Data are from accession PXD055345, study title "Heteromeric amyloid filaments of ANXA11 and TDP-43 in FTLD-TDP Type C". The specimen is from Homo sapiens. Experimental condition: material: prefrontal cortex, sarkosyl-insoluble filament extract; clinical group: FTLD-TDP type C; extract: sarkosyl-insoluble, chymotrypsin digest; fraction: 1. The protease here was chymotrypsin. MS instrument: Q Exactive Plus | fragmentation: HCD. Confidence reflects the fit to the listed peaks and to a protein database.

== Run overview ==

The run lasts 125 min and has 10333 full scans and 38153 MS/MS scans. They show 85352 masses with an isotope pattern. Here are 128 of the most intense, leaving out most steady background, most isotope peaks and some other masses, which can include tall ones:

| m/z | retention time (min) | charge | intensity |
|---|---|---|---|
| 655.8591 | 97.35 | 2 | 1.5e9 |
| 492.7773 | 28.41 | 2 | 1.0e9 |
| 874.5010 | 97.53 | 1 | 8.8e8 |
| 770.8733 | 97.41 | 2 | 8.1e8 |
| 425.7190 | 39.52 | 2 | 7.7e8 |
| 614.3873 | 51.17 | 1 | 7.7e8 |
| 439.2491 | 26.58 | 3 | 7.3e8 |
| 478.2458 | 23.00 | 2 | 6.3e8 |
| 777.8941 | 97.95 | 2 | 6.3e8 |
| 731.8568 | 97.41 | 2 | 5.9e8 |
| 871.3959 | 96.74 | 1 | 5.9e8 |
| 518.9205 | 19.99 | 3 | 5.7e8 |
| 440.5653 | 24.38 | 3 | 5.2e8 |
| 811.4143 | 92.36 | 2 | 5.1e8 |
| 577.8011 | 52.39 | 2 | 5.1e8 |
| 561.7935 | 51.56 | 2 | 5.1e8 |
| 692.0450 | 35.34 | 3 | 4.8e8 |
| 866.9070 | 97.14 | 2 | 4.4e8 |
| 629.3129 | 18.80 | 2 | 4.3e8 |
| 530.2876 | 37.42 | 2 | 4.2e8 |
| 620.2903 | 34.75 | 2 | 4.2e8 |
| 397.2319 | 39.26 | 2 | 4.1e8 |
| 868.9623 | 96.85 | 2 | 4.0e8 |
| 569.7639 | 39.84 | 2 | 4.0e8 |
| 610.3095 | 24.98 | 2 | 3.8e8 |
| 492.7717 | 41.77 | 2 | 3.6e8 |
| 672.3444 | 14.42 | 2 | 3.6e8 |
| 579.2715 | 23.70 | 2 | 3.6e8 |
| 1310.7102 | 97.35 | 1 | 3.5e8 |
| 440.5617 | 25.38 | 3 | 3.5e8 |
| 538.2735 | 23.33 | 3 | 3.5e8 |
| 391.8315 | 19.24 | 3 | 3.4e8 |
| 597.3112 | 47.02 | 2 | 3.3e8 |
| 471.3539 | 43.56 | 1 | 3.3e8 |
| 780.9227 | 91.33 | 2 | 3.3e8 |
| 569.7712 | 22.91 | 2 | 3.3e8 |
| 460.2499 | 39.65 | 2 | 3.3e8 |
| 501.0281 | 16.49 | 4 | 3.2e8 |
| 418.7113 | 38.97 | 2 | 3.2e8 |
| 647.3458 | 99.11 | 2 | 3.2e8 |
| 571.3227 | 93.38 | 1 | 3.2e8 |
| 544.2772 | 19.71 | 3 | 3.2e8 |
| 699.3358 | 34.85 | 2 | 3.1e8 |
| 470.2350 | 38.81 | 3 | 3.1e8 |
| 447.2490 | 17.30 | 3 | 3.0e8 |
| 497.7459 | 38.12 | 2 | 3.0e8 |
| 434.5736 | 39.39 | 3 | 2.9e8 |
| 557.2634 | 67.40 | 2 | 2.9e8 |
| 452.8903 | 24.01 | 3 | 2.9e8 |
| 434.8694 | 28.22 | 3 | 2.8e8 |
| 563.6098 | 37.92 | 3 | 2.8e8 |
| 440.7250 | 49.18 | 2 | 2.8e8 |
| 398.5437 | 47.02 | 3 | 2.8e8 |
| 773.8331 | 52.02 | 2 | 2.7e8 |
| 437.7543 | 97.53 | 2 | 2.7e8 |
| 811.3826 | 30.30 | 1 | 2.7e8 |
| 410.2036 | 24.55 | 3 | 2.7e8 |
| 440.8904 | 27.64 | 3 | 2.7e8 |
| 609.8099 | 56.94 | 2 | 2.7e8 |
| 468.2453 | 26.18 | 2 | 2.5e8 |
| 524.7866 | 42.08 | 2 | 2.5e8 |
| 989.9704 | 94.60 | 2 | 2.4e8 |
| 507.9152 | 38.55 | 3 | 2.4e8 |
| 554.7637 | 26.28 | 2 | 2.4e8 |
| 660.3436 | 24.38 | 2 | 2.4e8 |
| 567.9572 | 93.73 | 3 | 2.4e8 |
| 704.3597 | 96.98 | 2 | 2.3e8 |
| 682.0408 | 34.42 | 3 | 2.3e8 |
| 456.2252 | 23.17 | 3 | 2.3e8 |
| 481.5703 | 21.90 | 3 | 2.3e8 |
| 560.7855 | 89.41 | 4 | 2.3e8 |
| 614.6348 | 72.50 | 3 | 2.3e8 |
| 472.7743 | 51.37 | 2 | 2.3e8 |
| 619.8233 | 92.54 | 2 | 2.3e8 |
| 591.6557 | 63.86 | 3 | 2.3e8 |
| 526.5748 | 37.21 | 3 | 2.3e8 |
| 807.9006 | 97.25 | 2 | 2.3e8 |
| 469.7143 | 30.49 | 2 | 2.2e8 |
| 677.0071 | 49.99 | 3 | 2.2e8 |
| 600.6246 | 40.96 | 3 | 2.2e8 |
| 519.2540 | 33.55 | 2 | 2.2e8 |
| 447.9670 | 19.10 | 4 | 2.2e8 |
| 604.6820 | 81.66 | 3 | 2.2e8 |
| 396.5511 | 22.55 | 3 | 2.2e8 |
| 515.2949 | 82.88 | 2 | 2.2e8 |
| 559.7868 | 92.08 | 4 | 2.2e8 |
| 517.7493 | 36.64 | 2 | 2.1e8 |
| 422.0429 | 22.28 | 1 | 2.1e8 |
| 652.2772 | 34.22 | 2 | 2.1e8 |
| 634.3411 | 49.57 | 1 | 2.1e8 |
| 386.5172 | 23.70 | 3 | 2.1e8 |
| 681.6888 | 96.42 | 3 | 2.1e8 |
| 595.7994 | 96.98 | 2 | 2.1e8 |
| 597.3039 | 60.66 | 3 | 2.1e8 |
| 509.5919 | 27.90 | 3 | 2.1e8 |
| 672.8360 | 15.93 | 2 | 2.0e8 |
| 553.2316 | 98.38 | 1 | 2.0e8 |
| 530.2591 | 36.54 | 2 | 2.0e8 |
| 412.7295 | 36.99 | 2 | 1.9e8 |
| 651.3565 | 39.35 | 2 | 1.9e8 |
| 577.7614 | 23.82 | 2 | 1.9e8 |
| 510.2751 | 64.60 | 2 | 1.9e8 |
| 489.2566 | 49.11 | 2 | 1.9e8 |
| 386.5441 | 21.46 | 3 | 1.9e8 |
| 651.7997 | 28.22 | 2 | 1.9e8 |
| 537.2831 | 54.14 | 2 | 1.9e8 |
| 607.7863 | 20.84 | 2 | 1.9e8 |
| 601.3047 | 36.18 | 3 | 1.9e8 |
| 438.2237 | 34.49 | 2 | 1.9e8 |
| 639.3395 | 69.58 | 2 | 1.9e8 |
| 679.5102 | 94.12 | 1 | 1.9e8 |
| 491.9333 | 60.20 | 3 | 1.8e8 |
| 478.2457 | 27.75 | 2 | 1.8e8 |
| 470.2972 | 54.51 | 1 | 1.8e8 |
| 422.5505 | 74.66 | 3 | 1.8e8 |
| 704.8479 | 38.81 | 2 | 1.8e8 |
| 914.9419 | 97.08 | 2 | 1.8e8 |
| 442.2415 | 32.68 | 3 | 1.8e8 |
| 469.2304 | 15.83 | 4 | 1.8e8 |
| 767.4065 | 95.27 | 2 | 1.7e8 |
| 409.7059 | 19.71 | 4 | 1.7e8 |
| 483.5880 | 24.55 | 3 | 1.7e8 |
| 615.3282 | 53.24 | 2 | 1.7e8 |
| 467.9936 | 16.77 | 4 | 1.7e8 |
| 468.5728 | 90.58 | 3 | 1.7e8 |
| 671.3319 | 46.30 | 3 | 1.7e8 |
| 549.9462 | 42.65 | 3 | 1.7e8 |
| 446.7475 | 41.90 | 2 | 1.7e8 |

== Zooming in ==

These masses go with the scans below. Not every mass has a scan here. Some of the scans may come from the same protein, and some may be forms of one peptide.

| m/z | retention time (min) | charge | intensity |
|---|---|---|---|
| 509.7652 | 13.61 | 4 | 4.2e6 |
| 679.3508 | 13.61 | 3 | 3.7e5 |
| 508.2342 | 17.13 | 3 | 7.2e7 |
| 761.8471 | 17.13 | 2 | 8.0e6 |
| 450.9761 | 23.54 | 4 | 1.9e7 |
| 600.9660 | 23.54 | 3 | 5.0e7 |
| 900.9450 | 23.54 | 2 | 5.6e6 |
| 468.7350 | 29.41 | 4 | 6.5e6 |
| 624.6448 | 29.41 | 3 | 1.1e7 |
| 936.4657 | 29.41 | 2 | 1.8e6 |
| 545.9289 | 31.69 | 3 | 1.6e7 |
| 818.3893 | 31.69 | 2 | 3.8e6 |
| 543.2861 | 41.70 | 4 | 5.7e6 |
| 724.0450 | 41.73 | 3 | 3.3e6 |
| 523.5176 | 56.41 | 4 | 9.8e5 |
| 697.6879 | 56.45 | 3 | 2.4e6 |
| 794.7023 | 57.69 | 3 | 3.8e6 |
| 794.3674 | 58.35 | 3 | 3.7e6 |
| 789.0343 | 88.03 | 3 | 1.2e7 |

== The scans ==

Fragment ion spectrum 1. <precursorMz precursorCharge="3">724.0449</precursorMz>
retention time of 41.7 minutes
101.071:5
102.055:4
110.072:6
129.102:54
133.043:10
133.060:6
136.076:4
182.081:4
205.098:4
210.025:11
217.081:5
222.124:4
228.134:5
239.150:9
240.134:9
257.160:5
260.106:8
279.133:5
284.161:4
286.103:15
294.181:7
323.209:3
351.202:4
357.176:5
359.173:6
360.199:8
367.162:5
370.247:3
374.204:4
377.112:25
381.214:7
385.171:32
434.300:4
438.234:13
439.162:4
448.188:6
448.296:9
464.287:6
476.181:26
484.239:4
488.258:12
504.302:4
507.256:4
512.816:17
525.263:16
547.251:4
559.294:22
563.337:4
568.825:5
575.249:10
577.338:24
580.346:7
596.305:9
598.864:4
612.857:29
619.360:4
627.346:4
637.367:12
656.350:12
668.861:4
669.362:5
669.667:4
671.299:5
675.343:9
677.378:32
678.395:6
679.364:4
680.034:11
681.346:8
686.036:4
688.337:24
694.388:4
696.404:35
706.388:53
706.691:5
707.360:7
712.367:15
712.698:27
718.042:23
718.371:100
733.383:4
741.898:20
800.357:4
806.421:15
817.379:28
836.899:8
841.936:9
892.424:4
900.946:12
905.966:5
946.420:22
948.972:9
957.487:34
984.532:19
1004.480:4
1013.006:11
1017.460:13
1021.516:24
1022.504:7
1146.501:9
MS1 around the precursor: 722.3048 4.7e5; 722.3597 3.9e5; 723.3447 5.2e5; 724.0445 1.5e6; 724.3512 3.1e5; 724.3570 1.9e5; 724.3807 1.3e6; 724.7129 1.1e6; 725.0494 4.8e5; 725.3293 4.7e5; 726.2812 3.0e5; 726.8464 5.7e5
Possible identities: {"KQLKRQLEEAEEEAQRAN": "secure, 99%"}
Protein: Myosin-9 (MYH9, P35579)
Peak annotations:
  101.071 Imm-Q
  102.055 Imm-E
  133.060 y1
  239.150 b2-H2O
  240.134 b2-NH3
  257.160 b2
  360.199 y3
  370.247 b3
  448.296 b7++
  488.258 y4
  504.302 b8-NH3++
  512.816 b8++
  559.294 y5
  568.825 b9-NH3++
  577.338 b9++
  612.857 b10++
  668.861 b11-NH3++
  669.362 b11-NH3++ iso1
  677.378 b11++
  681.346 y17+++
  688.337 y6
  718.042 precursor-H2O+++
  718.371 precursor-NH3+++
  733.383 b12-NH3++
  741.898 b12++
  800.357 y7-NH3
  806.421 b13++
  817.379 y7
  836.899 y14++
  841.936 b14++
  892.424 y15-NH3++
  900.946 y15++
  905.966 b15++
  946.420 y8
  948.972 y16-NH3++
  957.487 y16++
  1013.006 y17-NH3++
  1017.460 y9
  1021.516 y17++
  1146.501 y10

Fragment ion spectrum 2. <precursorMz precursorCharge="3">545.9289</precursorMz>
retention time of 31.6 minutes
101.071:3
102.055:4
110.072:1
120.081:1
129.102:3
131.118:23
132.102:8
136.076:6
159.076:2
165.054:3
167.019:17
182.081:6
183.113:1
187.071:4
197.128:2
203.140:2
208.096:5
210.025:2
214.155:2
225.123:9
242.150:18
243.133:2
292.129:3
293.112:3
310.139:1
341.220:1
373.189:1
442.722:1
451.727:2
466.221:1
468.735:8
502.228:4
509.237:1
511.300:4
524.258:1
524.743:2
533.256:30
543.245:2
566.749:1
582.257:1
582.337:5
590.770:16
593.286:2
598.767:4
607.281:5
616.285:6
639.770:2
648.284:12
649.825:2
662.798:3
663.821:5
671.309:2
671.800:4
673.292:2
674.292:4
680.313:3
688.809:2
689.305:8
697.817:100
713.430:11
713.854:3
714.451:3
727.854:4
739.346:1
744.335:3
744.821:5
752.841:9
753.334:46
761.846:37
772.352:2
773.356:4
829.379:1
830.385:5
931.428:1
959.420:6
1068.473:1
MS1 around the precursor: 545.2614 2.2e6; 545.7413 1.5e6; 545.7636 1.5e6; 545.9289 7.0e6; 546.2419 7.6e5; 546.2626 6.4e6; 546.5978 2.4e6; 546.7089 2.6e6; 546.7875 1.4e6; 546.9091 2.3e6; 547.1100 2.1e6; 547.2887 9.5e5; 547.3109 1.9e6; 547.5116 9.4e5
Possible identities: {"LQVDDERRNAEQY": "secure, 99%"}
Protein: Myosin-9 (MYH9, P35579)
Peak annotations:
  101.071 Imm-Q
  102.055 Imm-E
  136.076 Imm-Y
  182.081 y1
  214.155 a2
  225.123 b2-NH3
  242.150 b2
  292.129 y2-H2O
  293.112 y2-NH3
  310.139 y2
  341.220 b3
  468.735 y7++
  524.743 y8-NH3++
  533.256 y8++
  582.257 y9-NH3++
  590.770 y9++
  639.770 y10-NH3++
  648.284 y10++
  663.821 b11++
  688.809 y11-H2O++
  689.305 y11-NH3++
  697.817 y11++
  727.854 b12++
  752.841 y12-H2O++
  753.334 y12-NH3++
  761.846 y12++

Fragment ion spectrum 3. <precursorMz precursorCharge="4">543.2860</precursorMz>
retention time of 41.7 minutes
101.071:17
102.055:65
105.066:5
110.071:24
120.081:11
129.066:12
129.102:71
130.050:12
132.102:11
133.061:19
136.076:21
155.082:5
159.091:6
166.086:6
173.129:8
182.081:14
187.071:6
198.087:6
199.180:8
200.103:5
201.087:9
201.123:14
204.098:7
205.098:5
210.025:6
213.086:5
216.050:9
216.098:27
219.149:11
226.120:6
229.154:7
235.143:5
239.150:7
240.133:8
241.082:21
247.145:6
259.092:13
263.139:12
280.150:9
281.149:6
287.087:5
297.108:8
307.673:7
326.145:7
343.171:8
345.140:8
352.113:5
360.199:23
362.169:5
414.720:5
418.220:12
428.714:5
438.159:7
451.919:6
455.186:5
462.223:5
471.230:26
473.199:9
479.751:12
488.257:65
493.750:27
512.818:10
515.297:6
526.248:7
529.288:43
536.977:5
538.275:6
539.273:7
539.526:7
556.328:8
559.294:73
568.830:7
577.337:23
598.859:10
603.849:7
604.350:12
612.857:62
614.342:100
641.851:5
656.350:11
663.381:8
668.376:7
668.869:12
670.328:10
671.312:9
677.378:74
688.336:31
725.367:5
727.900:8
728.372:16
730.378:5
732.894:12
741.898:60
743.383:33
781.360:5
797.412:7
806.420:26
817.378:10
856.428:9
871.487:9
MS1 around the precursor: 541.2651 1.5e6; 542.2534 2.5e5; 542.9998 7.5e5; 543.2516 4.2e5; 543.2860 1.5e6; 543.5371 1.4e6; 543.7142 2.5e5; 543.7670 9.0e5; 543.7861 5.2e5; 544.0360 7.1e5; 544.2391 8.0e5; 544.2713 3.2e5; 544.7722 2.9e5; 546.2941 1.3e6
Same neutral mass as scan 1, at another charge and at about the same time. Shared peaks include scan 1's b12++, b13++, y1, y3, y4, y5, y6 and y7.
Possible identities: {"KQLKRQLEEAEEEAQRAN": "secure, 99%"}
Protein: Myosin-9 (MYH9, P35579)
Peak annotations:
  101.071 Imm-Q
  102.055 Imm-E
  120.081 b2-H2O++
  133.061 y1
  187.071 y2-NH3
  200.103 internal AQ
  201.087 internal EA
  204.098 y2
  239.150 b2-H2O
  240.133 b2-NH3
  241.082 internal EE-H2O
  259.092 internal EE
  280.150 y5++
  343.171 y3-NH3
  360.199 y3
  451.919 b11+++
  471.230 y4-NH3
  488.257 y4
  512.818 b8++
  559.294 y5
  568.830 b9-NH3++
  577.337 b9++
  603.849 b10-H2O++
  612.857 b10++
  656.350 b16+++
  668.376 b11-H2O++
  668.869 b11-NH3++
  670.328 y6-H2O
  671.312 y6-NH3
  677.378 b11++
  688.336 y6
  732.894 b12-H2O++
  741.898 b12++
  797.412 b13-H2O++
  806.420 b13++
  817.378 y7

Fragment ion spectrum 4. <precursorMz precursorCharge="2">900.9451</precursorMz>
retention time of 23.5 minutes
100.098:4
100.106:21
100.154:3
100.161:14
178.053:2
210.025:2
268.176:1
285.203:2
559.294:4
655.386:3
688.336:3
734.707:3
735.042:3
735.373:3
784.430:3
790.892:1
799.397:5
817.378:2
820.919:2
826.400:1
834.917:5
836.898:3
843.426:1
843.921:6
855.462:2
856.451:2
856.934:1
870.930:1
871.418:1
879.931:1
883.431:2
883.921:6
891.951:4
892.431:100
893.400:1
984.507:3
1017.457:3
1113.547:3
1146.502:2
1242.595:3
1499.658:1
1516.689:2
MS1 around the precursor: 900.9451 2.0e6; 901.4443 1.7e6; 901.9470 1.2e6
Relative to scan 1, the neutral mass is about 369.24 Da lighter. The peaks in common include that scan's y5, y6, y7, y9, y10 and y14++.
Possible identities: {"KRQLEEAEEEAQRAN": "secure, 99%"}
Protein: Myosin-9 (MYH9, P35579)
Peak annotations:
  268.176 b2-NH3
  285.203 b2
  559.294 y5
  655.386 b5
  688.336 y6
  784.430 b6
  790.892 b13-NH3++
  799.397 b13++
  817.378 y7
  826.400 b14-NH3++
  834.917 b14++
  836.898 y14++
  855.462 b7
  892.431 precursor-NH3++
  984.507 b8
  1017.457 y9
  1113.547 b9
  1146.502 y10
  1242.595 b10
  1499.658 y13-NH3
  1516.689 y13

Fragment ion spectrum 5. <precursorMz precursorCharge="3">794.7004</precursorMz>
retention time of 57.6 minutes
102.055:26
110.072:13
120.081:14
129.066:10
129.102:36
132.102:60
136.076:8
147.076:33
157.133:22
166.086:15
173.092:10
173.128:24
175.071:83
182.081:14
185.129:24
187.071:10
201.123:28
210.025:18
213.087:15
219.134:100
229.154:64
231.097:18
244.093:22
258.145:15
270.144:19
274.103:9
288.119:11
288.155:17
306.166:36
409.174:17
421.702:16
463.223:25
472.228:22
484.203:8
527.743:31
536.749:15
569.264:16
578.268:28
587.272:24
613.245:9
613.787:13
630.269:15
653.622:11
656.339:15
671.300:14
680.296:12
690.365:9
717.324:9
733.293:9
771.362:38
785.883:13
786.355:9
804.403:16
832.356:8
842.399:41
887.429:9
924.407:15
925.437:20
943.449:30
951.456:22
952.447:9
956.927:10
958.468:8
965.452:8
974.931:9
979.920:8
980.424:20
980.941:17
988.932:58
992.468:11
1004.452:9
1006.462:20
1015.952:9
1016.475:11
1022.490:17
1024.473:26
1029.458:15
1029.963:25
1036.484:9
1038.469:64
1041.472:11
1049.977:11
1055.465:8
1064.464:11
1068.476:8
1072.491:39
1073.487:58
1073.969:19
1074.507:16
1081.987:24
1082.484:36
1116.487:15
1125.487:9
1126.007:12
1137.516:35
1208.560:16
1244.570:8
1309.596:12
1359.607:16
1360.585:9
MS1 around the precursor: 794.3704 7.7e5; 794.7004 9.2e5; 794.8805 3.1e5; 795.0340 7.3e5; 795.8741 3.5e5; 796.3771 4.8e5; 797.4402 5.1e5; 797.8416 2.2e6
Possible identities: {"QRELEDATETADAM(ox)NREVSSL picked at isotope +1": "secure, 99%"}
Protein: Myosin-9 (MYH9, P35579)
Peak annotations:
  102.055 Imm-E
  132.102 y1
  147.076 internal SS-CO
  173.092 internal AT
  175.071 internal SS
  187.071 internal DA
  201.123 y2-H2O
  213.087 internal TE-H2O
  219.134 y2
  231.097 internal TE
  288.119 internal DAT
  288.155 y3-H2O
  306.166 y3
  421.702 b7++
  463.223 b8-H2O++
  472.228 b8++
  527.743 b9-H2O++
  536.749 b9++
  569.264 y10++
  578.268 b10-H2O++
  587.272 b10++
  613.787 b11-H2O++
  656.339 b5
  671.300 b12-H2O++
  680.296 b12++
  771.362 b6
  842.399 b7
  924.407 b16++
  925.437 b8-H2O
  943.449 b8
  951.456 y8
  979.920 b17-H2O++
  980.424 b17-NH3++
  988.932 b17++
  1022.490 y9
  1029.458 b18-H2O++
  1029.963 b18-NH3++
  1038.469 b18++
  1055.465 b9-NH3
  1072.491 b9
  1073.487 b9 iso1
  1081.987 b19++
  1082.484 b19++ iso1
  1116.487 b20-H2O++
  1125.487 b20++
  1137.516 y10
  1208.560 y11
  1244.570 b11
  1309.596 y12
  1359.607 b12

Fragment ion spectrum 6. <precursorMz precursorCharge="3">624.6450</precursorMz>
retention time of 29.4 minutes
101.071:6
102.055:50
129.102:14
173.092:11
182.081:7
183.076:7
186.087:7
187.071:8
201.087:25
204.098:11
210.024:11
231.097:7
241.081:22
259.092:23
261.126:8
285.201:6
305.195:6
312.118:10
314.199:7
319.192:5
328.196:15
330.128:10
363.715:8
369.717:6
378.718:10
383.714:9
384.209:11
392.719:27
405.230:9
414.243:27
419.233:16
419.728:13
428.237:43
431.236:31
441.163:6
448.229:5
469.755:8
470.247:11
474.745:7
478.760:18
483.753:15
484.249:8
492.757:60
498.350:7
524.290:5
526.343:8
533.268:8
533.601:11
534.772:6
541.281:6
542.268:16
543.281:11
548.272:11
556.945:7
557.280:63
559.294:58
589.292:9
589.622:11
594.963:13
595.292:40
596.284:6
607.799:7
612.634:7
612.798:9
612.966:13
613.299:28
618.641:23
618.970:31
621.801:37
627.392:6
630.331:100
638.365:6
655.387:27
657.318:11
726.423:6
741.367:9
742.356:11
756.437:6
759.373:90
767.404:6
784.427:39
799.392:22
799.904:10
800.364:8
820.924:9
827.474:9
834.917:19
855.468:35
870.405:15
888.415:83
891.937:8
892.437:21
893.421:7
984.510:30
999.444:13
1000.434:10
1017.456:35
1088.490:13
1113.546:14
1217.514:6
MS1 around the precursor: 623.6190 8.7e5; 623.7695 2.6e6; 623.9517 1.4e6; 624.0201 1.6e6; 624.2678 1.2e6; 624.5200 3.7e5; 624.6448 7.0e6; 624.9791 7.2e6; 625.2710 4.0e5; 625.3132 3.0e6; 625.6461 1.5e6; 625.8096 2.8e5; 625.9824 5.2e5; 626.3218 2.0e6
Relative to scan 4, the neutral mass is about 71.04 Da heavier. Shared peaks include that scan's b2, b5, b6, b7, b8, b9, b13++ and b14++. Moved by the same mass: that scan's y5 to 630.331 (y6 here), y6 to 759.373 (y7 here), y7 to 888.415 (y8 here), y9 to 1088.490 (y10 here).
Possible identities: {"KRQLEEAEEEAQRANA": "secure, 99%"}
Protein: Myosin-9 (MYH9, P35579)
Peak annotations:
  101.071 Imm-Q
  102.055 Imm-E
  173.092 internal EA-CO
  183.076 internal EA-H2O
  186.087 y2-H2O
  187.071 y2-NH3
  201.087 internal EA
  204.098 y2
  231.097 internal EE-CO
  241.081 internal EE-H2O
  259.092 internal EE
  285.201 b2
  312.118 internal EEA-H2O
  319.192 b5-H2O++
  328.196 b5++
  330.128 internal EEA
  383.714 b6-H2O++
  384.209 b6-NH3++
  392.719 b6++
  419.233 b7-H2O++
  419.728 b7-NH3++
  428.237 b7++
  431.236 y4
  470.247 internal QRAN
  483.753 b8-H2O++
  484.249 b8-NH3++
  492.757 b8++
  498.350 a4
  526.343 b4
  542.268 y5-NH3
  548.272 b9-H2O++
  557.280 b9++
  559.294 y5
  612.798 b10-H2O++
  613.299 y6-NH3
  618.641 precursor-H2O+++
  618.970 precursor-NH3+++
  621.801 b10++
  627.392 a5
  630.331 y6
  638.365 b5-NH3
  655.387 b5
  657.318 b11++
  741.367 y7-H2O
  756.437 a6
  759.373 y7
  767.404 b6-NH3
  784.427 b6
  799.392 b13++
  827.474 a7
  834.917 b14++
  855.468 b7
  870.405 y8-H2O
  888.415 y8
  891.937 b15++
  984.510 b8
  999.444 y9-H2O
  1000.434 y9-NH3
  1017.456 y9
  1088.490 y10
  1113.546 b9

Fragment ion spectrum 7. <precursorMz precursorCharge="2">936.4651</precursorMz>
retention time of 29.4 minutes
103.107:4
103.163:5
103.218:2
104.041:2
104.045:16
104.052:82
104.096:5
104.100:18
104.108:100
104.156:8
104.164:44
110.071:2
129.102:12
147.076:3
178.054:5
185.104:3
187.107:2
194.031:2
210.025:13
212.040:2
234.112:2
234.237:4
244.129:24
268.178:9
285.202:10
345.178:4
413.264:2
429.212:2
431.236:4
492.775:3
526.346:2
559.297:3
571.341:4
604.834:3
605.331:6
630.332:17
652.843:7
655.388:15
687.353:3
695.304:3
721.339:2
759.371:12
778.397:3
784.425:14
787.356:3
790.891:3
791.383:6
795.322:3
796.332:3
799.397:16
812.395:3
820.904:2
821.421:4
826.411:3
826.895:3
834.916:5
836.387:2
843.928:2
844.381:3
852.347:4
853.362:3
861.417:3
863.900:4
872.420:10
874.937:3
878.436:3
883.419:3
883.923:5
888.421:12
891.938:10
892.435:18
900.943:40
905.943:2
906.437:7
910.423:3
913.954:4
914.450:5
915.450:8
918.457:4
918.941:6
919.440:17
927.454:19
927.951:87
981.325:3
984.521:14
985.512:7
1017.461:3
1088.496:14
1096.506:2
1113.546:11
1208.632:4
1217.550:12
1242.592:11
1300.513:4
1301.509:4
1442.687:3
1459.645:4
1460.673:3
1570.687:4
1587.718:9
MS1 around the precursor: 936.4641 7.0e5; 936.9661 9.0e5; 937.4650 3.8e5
The same neutral mass as scan 6, in a different charge state and at about the same time. Recurring here: scan 6's b15++, y4, y5, y6, y7, y8, y9 and y10.
Possible identities: {"KRQLEEAEEEAQRANA": "secure, 99%"}
Protein: Myosin-9 (MYH9, P35579)
Peak annotations:
  268.178 b2-NH3
  285.202 b2
  413.264 b3
  431.236 y4
  526.346 b4
  559.297 y5
  630.332 y6
  655.388 b5
  721.339 b12++
  759.371 y7
  784.425 b6
  790.891 b13-NH3++
  799.397 b13++
  826.411 b14-NH3++
  834.916 b14++
  863.900 y15-NH3++
  872.420 y15++
  883.419 b15-NH3++
  883.923 b15-NH3++ iso1
  888.421 y8
  891.938 b15++
  892.435 b15++ iso1
  927.454 precursor-H2O++
  927.951 precursor-NH3++
  984.521 b8
  1017.461 y9
  1088.496 y10
  1096.506 b9-NH3
  1113.546 b9
  1217.550 y11
  1242.592 b10
  1459.645 y13
  1570.687 y14-NH3
  1587.718 y14

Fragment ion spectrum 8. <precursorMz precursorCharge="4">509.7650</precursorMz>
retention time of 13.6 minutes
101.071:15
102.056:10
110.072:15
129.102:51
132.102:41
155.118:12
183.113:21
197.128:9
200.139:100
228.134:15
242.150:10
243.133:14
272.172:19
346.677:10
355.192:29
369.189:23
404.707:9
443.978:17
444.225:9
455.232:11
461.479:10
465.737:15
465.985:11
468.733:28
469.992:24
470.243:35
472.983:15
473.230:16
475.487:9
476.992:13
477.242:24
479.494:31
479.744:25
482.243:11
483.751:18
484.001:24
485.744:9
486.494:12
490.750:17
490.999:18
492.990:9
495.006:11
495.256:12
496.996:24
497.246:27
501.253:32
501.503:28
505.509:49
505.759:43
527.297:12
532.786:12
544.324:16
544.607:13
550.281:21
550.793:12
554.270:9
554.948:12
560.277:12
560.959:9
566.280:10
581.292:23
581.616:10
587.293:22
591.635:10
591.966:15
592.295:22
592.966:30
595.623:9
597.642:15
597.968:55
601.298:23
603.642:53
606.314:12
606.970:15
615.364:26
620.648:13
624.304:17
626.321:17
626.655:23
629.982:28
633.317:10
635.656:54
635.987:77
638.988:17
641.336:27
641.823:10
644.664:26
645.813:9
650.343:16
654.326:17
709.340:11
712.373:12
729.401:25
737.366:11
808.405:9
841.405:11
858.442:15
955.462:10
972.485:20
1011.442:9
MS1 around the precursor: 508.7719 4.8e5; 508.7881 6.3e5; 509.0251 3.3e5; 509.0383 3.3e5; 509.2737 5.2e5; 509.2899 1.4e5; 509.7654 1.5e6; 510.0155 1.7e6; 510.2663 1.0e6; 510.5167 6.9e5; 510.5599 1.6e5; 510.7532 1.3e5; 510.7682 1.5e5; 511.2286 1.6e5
Possible identities: {"NLERSHAQKNENARQQL": "secure, 99%"}
Protein: Myosin-9 (MYH9, P35579)
Peak annotations:
  101.071 Imm-Q
  102.056 Imm-E
  110.072 Imm-H
  132.102 y1
  200.139 a2
  228.134 b2
  242.150 y2-H2O
  243.133 y2-NH3
  369.189 b6++
  404.707 b7++
  468.733 b8++
  470.243 internal NARQ
  505.509 precursor-NH3++++
  505.759 precursor-NH3++++ iso1
  527.297 y4-NH3
  532.786 b9++
  544.324 y4
  550.281 b14+++
  550.793 y9++
  581.292 b10-NH3++
  592.966 b15+++
  603.642 y15+++
  606.314 y10-NH3++
  635.656 b16+++
  635.987 b16+++ iso1
  641.336 y16+++
  641.823 y11-NH3++
  645.813 b11-NH3++
  650.343 y11++
  654.326 b11++
  712.373 y6-NH3
  729.401 y6
  737.366 b6
  808.405 b7
  858.442 y7
  955.462 y8-NH3
  972.485 y8

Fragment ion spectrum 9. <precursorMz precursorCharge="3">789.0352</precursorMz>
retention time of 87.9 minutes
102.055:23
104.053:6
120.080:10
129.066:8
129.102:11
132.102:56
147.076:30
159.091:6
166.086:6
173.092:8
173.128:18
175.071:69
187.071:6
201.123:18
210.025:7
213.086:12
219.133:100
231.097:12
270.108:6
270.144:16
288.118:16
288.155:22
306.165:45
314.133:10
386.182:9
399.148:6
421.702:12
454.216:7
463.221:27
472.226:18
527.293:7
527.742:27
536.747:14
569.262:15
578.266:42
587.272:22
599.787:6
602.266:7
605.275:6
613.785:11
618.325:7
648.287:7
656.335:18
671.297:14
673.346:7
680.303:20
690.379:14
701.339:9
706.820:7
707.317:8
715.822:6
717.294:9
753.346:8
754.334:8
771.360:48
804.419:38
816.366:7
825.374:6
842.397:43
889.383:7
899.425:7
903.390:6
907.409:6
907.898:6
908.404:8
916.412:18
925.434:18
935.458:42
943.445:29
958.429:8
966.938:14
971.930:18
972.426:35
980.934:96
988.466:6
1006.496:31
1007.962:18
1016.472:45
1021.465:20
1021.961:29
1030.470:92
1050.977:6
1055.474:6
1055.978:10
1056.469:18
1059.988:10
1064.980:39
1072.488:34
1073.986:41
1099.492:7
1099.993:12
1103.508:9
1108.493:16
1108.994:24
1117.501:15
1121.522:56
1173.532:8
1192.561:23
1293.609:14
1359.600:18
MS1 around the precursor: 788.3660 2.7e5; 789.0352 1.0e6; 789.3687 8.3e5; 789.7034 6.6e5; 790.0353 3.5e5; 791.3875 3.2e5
Possible identities: {"QRELEDATETADAMNREVSSL": "secure, 99%"}
Protein: Myosin-9 (MYH9, P35579)
Peak annotations:
  102.055 Imm-E
  104.053 Imm-M
  132.102 y1
  147.076 internal SS-CO
  173.092 internal AT
  175.071 internal SS
  187.071 internal DA
  201.123 y2-H2O
  213.086 internal TE-H2O
  219.133 y2
  231.097 internal TE
  270.108 internal DAT-H2O
  288.118 internal DAT
  288.155 y3-H2O
  306.165 y3
  386.182 b6++
  421.702 b7++
  463.221 b8-H2O++
  472.226 b8++
  527.293 b4
  527.742 b9-H2O++
  536.747 b9++
  578.266 b10-H2O++
  587.272 b10++
  613.785 b11-H2O++
  656.335 b5
  671.297 b12-H2O++
  673.346 y6-NH3
  680.303 b12++
  690.379 y6
  706.820 b13-H2O++
  707.317 b13-H2O++ iso1
  715.822 b13++
  753.346 b6-H2O
  754.334 b6-NH3
  771.360 b6
  804.419 y7
  825.374 b7-NH3
  842.397 b7
  907.409 b16-H2O++
  907.898 b16-NH3++
  908.404 b16-NH3++ iso1
  916.412 b16++
  925.434 b8-H2O
  935.458 y8
  943.445 b8
  971.930 b17-H2O++
  972.426 b17-NH3++
  980.934 b17++
  1006.496 y9
  1021.465 b18-H2O++
  1021.961 b18-NH3++
  1030.470 b18++
  1064.980 b19-H2O++
  1072.488 b9
  1073.986 b19++
  1103.508 y10-H2O
  1108.493 b20-H2O++
  1108.994 b20-NH3++
  1117.501 b20++
  1121.522 y10
  1173.532 b10
  1192.561 y11
  1293.609 y12
  1359.600 b12

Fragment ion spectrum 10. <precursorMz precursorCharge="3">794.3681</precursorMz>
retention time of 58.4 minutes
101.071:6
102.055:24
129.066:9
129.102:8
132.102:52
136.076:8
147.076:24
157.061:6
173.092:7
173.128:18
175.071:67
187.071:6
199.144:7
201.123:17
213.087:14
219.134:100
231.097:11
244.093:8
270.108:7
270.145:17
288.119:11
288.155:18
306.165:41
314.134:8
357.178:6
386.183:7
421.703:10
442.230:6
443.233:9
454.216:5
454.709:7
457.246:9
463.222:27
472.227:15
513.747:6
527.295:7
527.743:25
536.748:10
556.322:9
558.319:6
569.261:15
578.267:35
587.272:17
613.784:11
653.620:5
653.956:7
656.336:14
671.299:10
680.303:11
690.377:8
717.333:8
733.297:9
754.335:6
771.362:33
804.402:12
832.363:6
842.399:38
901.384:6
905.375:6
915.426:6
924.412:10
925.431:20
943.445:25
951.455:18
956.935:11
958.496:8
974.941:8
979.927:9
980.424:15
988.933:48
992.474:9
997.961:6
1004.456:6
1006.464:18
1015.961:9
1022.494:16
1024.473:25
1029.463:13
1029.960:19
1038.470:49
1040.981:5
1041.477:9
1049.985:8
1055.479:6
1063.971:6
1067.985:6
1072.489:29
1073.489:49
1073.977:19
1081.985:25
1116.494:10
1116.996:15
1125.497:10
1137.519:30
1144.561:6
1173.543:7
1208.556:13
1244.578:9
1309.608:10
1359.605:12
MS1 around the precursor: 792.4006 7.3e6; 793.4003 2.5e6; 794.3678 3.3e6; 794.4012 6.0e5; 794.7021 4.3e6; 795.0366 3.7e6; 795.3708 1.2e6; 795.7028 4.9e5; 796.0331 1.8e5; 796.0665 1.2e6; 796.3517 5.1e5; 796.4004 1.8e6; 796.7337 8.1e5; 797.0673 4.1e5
Against scan 9, the neutral mass is about 16.00 Da heavier. Recurring here: that scan's b10, b10++, b12, b12++, y1, y2, y3 and y6. Moved by the same mass, divided by the ion's charge: scan 9's b16++ to 924.412, b17++ to 988.933, b18++ to 1038.470, b19++ to 1081.985, b20++ to 1125.497.
Possible identities: {"QRELEDATETADAM(ox)NREVSSL": "secure, 98%"}
Protein: Myosin-9 (MYH9, P35579)
Peak annotations:
  101.071 a1
  102.055 Imm-E
  132.102 y1
  147.076 internal SS-CO
  157.061 internal SS-H2O
  173.092 internal AT
  175.071 internal SS
  187.071 internal DA
  201.123 y2-H2O
  213.087 internal TE-H2O
  219.134 y2
  231.097 internal TE
  270.108 internal DAT-H2O
  288.119 internal DAT
  288.155 y3-H2O
  306.165 y3
  386.183 b6++
  421.703 b7++
  463.222 b8-H2O++
  472.227 b8++
  527.295 b4
  527.743 b9-H2O++
  536.748 b9++
  569.261 y10++
  578.267 b10-H2O++
  587.272 b10++
  613.784 b11-H2O++
  656.336 b5
  671.299 b12-H2O++
  680.303 b12++
  690.377 y6
  754.335 b6-NH3
  771.362 b6
  842.399 b7
  924.412 b16++
  925.431 b8-H2O
  943.445 b8
  951.455 y8
  958.496 y9-CH4SO
  979.927 b17-H2O++
  980.424 b17-NH3++
  988.933 b17++
  1022.494 y9
  1029.463 b18-H2O++
  1029.960 b18-NH3++
  1038.470 b18++
  1072.489 b9
  1081.985 b19++
  1116.494 b20-H2O++
  1116.996 b20-NH3++
  1125.497 b20++
  1137.519 y10
  1144.561 y11-CH4SO
  1173.543 b10
  1208.556 y11
  1244.578 b11
  1309.608 y12
  1359.605 b12

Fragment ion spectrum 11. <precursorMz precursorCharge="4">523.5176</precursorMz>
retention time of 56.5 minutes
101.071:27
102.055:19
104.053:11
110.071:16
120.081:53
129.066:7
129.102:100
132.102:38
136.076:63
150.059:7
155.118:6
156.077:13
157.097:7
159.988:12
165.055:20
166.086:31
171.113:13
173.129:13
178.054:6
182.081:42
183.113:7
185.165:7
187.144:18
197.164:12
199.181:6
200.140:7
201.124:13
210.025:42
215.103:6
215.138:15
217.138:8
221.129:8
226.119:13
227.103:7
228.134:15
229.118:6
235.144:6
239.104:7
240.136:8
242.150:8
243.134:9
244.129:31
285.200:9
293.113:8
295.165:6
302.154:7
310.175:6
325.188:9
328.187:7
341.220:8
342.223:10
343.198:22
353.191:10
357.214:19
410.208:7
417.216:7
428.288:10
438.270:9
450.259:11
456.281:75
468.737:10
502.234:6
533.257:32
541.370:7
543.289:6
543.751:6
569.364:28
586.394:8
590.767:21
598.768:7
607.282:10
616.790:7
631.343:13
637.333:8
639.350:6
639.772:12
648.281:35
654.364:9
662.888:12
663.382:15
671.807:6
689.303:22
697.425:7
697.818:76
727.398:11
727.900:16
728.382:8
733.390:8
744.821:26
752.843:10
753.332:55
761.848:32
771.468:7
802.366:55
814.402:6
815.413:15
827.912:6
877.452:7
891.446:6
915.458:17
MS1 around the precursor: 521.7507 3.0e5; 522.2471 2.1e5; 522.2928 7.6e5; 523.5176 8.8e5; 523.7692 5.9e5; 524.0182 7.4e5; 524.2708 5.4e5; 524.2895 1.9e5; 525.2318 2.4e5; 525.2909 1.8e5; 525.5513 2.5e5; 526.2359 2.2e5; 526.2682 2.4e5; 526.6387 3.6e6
Against scan 2, the neutral mass is about 455.28 Da heavier. Shared peaks include that scan's y1, y7++, y8++, y9++, y10++, y11++ and y12++. Shifted by that mass: scan 2's b2 to 697.425 (b6 here).
Possible identities: {"KDVLLQVDDERRNAEQY": "secure, 99%"}
Protein: Myosin-9 (MYH9, P35579)
Peak annotations:
  101.071 Imm-Q
  102.055 Imm-E
  136.076 Imm-Y
  182.081 y1
  226.119 b2-H2O
  227.103 b2-NH3
  244.129 b2
  293.113 y2-NH3
  325.188 b3-H2O
  328.187 internal DVL
  341.220 internal LQV
  343.198 b3
  428.288 a4
  438.270 b4-H2O
  456.281 b4
  468.737 y7++
  533.257 y8++
  541.370 a5
  569.364 b5
  590.767 y9++
  637.333 b16+++
  639.772 y10-NH3++
  648.281 y10++
  689.303 y11-NH3++
  697.425 b6
  697.818 y11++
  752.843 y12-H2O++
  753.332 y12-NH3++
  761.848 y12++
  915.458 y15-H2O++

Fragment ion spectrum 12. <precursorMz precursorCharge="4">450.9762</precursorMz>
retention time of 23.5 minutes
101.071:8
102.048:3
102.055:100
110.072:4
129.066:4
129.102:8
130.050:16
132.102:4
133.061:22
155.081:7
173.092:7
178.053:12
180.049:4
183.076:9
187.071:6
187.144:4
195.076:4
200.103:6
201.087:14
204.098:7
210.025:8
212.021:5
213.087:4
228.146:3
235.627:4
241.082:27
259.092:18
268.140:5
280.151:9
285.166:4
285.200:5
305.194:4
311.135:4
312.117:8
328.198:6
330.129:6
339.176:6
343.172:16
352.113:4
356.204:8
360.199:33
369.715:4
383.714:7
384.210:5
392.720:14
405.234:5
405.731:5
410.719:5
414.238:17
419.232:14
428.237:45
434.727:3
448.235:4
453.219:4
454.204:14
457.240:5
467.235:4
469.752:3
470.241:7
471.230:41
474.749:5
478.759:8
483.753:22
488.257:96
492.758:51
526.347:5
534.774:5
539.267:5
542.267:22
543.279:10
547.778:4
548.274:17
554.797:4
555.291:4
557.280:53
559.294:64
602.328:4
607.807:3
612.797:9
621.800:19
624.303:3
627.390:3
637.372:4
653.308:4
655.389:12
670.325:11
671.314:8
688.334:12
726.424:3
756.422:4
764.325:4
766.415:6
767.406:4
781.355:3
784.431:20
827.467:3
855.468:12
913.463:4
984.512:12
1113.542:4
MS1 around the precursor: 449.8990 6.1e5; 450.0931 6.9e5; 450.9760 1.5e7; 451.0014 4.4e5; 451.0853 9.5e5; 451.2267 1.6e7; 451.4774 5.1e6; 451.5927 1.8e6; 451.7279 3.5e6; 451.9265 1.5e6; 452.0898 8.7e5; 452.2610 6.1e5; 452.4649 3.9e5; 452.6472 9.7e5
The same neutral mass as scan 4, in a different charge state and at about the same time. Recurring here: that scan's b2, b5, b6, b7, b8, y5 and y6.
Possible identities: {"KRQLEEAEEEAQRAN": "secure, 99%"}
Protein: Myosin-9 (MYH9, P35579)
Peak annotations:
  101.071 Imm-Q
  102.055 Imm-E
  133.061 y1
  173.092 internal EA-CO
  183.076 internal EA-H2O
  187.071 y2-NH3
  200.103 internal AQ
  201.087 internal EA
  204.098 y2
  228.146 internal RA
  241.082 internal EE-H2O
  259.092 internal EE
  280.151 y5++
  285.166 internal RQ
  285.200 b2
  312.117 internal EEA-H2O
  328.198 b5++
  330.129 internal EEA
  343.172 y3-NH3
  356.204 internal AQR
  360.199 y3
  383.714 b6-H2O++
  384.210 b6-NH3++
  392.720 b6++
  419.232 b7-H2O++
  428.237 b7++
  471.230 y4-NH3
  483.753 b8-H2O++
  488.257 y4
  492.758 b8++
  526.347 b4
  542.267 y5-NH3
  548.274 b9-H2O++
  557.280 b9++
  559.294 y5
  612.797 b10-H2O++
  621.800 b10++
  627.390 a5
  637.372 b5-H2O
  655.389 b5
  670.325 y6-H2O
  671.314 y6-NH3
  688.334 y6
  766.415 b6-H2O
  767.406 b6-NH3
  784.431 b6
  827.467 a7
  855.468 b7
  984.512 b8

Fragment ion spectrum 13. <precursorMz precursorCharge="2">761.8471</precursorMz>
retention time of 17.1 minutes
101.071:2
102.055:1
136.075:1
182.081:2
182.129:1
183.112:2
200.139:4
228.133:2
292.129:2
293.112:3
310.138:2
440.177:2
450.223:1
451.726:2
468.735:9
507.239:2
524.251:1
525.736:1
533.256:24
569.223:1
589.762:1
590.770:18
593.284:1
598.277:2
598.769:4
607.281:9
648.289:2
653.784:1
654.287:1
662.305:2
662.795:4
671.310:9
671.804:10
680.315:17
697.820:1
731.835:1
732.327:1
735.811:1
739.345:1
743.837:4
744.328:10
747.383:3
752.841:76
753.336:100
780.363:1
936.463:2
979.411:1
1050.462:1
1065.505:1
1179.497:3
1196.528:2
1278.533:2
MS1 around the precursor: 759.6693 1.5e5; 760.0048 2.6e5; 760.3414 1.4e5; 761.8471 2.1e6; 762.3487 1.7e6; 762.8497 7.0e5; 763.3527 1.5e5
Against scan 2, this peptide measures about 113.09 Da lighter. Shared peaks include that scan's y1, y2, y7++, y8++, y9++, y10++ and y11++. Moved by the same mass, divided by the ion's charge: that scan's b3 to 228.133 (b2 here), b11++ to 607.281 (b10++ here), b12++ to 671.310 (b11++ here).
Possible identities: {"QVDDERRNAEQY": "secure, 99%"}
Protein: Myosin-9 (MYH9, P35579)
Peak annotations:
  101.071 a1
  102.055 Imm-E
  136.075 Imm-Y
  182.081 y1
  200.139 a2
  228.133 b2
  292.129 y2-H2O
  293.112 y2-NH3
  310.138 y2
  440.177 b4-H2O
  450.223 b7++
  468.735 y7++
  507.239 b8++
  524.251 y8-H2O++
  533.256 y8++
  569.223 b5-H2O
  590.770 y9++
  598.277 b10-H2O++
  598.769 b10-NH3++
  607.281 b10++
  648.289 y10++
  662.305 b11-H2O++
  662.795 b11-NH3++
  671.310 b11++
  697.820 y11++
  752.841 precursor-H2O++
  753.336 precursor-NH3++
  780.363 y6
  936.463 y7
  1065.505 y8
  1196.528 b10-NH3
  1278.533 y10-NH3

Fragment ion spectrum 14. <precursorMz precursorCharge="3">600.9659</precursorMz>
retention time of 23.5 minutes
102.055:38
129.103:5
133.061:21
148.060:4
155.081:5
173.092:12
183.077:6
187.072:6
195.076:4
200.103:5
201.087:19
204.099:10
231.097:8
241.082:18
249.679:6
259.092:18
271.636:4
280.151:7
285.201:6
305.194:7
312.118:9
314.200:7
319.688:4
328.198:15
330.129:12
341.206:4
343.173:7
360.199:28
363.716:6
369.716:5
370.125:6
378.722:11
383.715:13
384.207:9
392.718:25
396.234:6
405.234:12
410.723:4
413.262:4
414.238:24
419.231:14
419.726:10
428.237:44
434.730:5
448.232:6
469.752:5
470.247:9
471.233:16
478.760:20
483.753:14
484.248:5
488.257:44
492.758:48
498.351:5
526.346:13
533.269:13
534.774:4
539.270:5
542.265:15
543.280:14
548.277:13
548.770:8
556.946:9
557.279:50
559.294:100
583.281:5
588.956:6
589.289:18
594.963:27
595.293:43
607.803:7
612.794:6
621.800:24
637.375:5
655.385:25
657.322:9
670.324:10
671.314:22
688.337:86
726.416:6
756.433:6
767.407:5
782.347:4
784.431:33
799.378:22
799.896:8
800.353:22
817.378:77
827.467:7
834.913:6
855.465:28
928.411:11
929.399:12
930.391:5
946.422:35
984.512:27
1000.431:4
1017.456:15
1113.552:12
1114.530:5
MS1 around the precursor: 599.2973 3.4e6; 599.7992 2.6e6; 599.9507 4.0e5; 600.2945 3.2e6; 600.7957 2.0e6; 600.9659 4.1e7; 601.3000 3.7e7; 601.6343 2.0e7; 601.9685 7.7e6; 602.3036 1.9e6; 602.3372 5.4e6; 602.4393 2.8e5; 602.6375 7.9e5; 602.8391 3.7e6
Same neutral mass as scan 12, at another charge and at about the same time. Shared peaks include that scan's b10++, y1, y2, y3, y4, y5, y5++ and y6.
Possible identities: {"KRQLEEAEEEAQRAN": "secure, 99%"}
Protein: Myosin-9 (MYH9, P35579)
Peak annotations:
  102.055 Imm-E
  133.061 y1
  173.092 internal EA-CO
  183.077 internal EA-H2O
  187.072 y2-NH3
  200.103 internal AQ
  201.087 internal EA
  204.099 y2
  231.097 internal EE-CO
  241.082 internal EE-H2O
  259.092 internal EE
  271.636 y5-NH3++
  280.151 y5++
  285.201 b2
  312.118 internal EEA-H2O
  319.688 b5-NH3++
  328.198 b5++
  330.129 internal EEA
  343.173 y3-NH3
  360.199 y3
  383.715 b6-H2O++
  384.207 b6-NH3++
  392.718 b6++
  396.234 b3-NH3
  413.262 b3
  419.231 b7-H2O++
  419.726 b7-NH3++
  428.237 b7++
  470.247 y4-H2O
  471.233 y4-NH3
  483.753 b8-H2O++
  484.248 b8-NH3++
  488.257 y4
  492.758 b8++
  498.351 a4
  526.346 b4
  542.265 y5-NH3
  548.277 b9-H2O++
  548.770 b9-NH3++
  557.279 b9++
  559.294 y5
  594.963 precursor-H2O+++
  595.293 precursor-NH3+++
  612.794 b10-H2O++
  621.800 b10++
  637.375 b5-H2O
  655.385 b5
  657.322 b11++
  670.324 y6-H2O
  671.314 y6-NH3
  688.337 y6
  756.433 a6
  767.407 b6-NH3
  784.431 b6
  800.353 y7-NH3
  817.378 y7
  827.467 a7
  834.913 b14++
  855.465 b7
  928.411 y8-H2O
  929.399 y8-NH3
  946.422 y8
  984.512 b8
  1000.431 y9-NH3
  1017.456 y9
  1113.552 b9

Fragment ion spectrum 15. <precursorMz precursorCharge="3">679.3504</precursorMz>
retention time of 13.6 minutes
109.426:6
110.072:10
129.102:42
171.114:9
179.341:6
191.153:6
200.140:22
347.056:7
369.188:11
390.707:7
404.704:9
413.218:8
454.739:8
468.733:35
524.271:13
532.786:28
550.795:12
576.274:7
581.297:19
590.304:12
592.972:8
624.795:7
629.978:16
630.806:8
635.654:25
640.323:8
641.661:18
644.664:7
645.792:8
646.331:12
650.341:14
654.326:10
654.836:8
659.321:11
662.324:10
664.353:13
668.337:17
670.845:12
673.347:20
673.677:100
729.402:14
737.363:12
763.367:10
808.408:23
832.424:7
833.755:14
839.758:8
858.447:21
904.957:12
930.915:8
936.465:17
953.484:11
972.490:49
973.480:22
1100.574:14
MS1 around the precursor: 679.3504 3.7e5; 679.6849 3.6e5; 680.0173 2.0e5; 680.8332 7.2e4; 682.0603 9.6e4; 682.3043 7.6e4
The same neutral mass as scan 8, in a different charge state and at about the same time. Shared peaks include that scan's b8++, b9++, b11++, y6, y7, y8, y9++ and y11++.
Possible identities: {"NLERSHAQKNENARQQL": "probable, 90%"}
Protein: Myosin-9 (MYH9, P35579)
Peak annotations:
  110.072 Imm-H
  200.140 a2
  369.188 b6++
  404.704 b7++
  468.733 b8++
  524.271 b9-NH3++
  532.786 b9++
  550.795 y9++
  581.297 b10-NH3++
  650.341 y11++
  654.326 b11++
  673.347 precursor-H2O+++
  673.677 precursor-NH3+++
  729.402 y6
  737.363 b6
  808.408 b7
  858.447 y7
  904.957 y15++
  936.465 b8
  972.490 y8
  1100.574 y9

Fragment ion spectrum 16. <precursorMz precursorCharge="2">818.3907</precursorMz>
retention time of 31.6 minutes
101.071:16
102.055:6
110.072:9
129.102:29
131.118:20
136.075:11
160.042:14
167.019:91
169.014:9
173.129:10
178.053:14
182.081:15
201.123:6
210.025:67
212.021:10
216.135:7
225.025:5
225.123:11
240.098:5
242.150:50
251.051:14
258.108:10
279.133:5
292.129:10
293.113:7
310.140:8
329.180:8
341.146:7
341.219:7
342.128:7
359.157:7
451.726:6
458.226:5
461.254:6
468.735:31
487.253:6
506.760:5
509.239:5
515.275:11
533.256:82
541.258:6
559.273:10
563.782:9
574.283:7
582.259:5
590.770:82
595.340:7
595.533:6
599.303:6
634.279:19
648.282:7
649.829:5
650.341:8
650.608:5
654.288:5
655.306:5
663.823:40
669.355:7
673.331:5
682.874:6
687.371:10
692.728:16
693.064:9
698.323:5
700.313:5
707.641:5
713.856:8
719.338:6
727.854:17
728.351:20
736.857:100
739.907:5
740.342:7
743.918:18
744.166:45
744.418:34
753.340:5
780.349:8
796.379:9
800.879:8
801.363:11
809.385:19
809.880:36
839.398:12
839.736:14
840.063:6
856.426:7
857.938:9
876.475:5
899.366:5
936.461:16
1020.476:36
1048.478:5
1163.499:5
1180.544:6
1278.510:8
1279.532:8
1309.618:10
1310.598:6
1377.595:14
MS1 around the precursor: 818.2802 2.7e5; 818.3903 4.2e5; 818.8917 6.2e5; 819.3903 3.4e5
Same neutral mass as scan 2, at another charge and at about the same time. The peaks in common include scan 2's b11++, b12++, y1, y2, y7++, y8++, y9++ and y10++.
Possible identities: {"LQVDDERRNAEQY": "secure, 99%"}
Protein: Myosin-9 (MYH9, P35579)
Peak annotations:
  101.071 Imm-Q
  102.055 Imm-E
  136.075 Imm-Y
  182.081 y1
  225.123 b2-NH3
  242.150 b2
  292.129 y2-H2O
  293.113 y2-NH3
  310.140 y2
  341.219 b3
  468.735 y7++
  506.760 b8++
  533.256 y8++
  563.782 b9++
  582.259 y9-NH3++
  590.770 y9++
  599.303 b10++
  648.282 y10++
  655.306 b11-NH3++
  663.823 b11++
  700.313 b6
  719.338 b12-NH3++
  727.854 b12++
  728.351 b12++ iso1
  753.340 y12-NH3++
  809.385 precursor-H2O++
  809.880 precursor-NH3++
  839.398 b7-NH3
  936.461 y7
  1048.478 y8-NH3
  1163.499 y9-NH3
  1180.544 y9
  1309.618 b11-NH3
  1377.595 y11-NH3

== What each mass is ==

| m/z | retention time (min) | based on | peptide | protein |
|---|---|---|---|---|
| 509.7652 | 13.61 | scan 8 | NLERSHAQKNENARQQL | MYH9 |
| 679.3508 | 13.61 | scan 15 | NLERSHAQKNENARQQL | MYH9 |
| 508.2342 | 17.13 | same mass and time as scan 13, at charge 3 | QVDDERRNAEQY | MYH9 |
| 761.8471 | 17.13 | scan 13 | QVDDERRNAEQY | MYH9 |
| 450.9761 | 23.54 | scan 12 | KRQLEEAEEEAQRAN | MYH9 |
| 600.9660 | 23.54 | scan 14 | KRQLEEAEEEAQRAN | MYH9 |
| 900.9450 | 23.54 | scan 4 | KRQLEEAEEEAQRAN | MYH9 |
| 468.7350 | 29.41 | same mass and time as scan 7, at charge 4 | KRQLEEAEEEAQRANA | MYH9 |
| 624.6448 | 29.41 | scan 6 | KRQLEEAEEEAQRANA | MYH9 |
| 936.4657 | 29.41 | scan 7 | KRQLEEAEEEAQRANA | MYH9 |
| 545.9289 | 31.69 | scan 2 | LQVDDERRNAEQY | MYH9 |
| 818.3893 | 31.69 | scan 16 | LQVDDERRNAEQY | MYH9 |
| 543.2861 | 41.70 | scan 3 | KQLKRQLEEAEEEAQRAN | MYH9 |
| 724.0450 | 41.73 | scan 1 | KQLKRQLEEAEEEAQRAN | MYH9 |
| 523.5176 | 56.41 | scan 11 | KDVLLQVDDERRNAEQY | MYH9 |
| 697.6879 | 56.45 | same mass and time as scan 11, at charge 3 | KDVLLQVDDERRNAEQY | MYH9 |
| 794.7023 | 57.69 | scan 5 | QRELEDATETADAM(ox)NREVSSL picked at isotope +1 | MYH9 |
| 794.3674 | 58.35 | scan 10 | QRELEDATETADAM(ox)NREVSSL | MYH9 |
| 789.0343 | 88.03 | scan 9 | QRELEDATETADAMNREVSSL | MYH9 |

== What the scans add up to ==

- Scans 1, 2, 3, 4, 5, 6, 7, 8, 9, 10, 11, 12, 13, 14, 15 and 16: 8 peptides of Myosin-9 (MYH9, P35579). These scans cover residues 1767-1783, 1845-1861, 1873-1891 and 1897-1917 of its 1960 residues.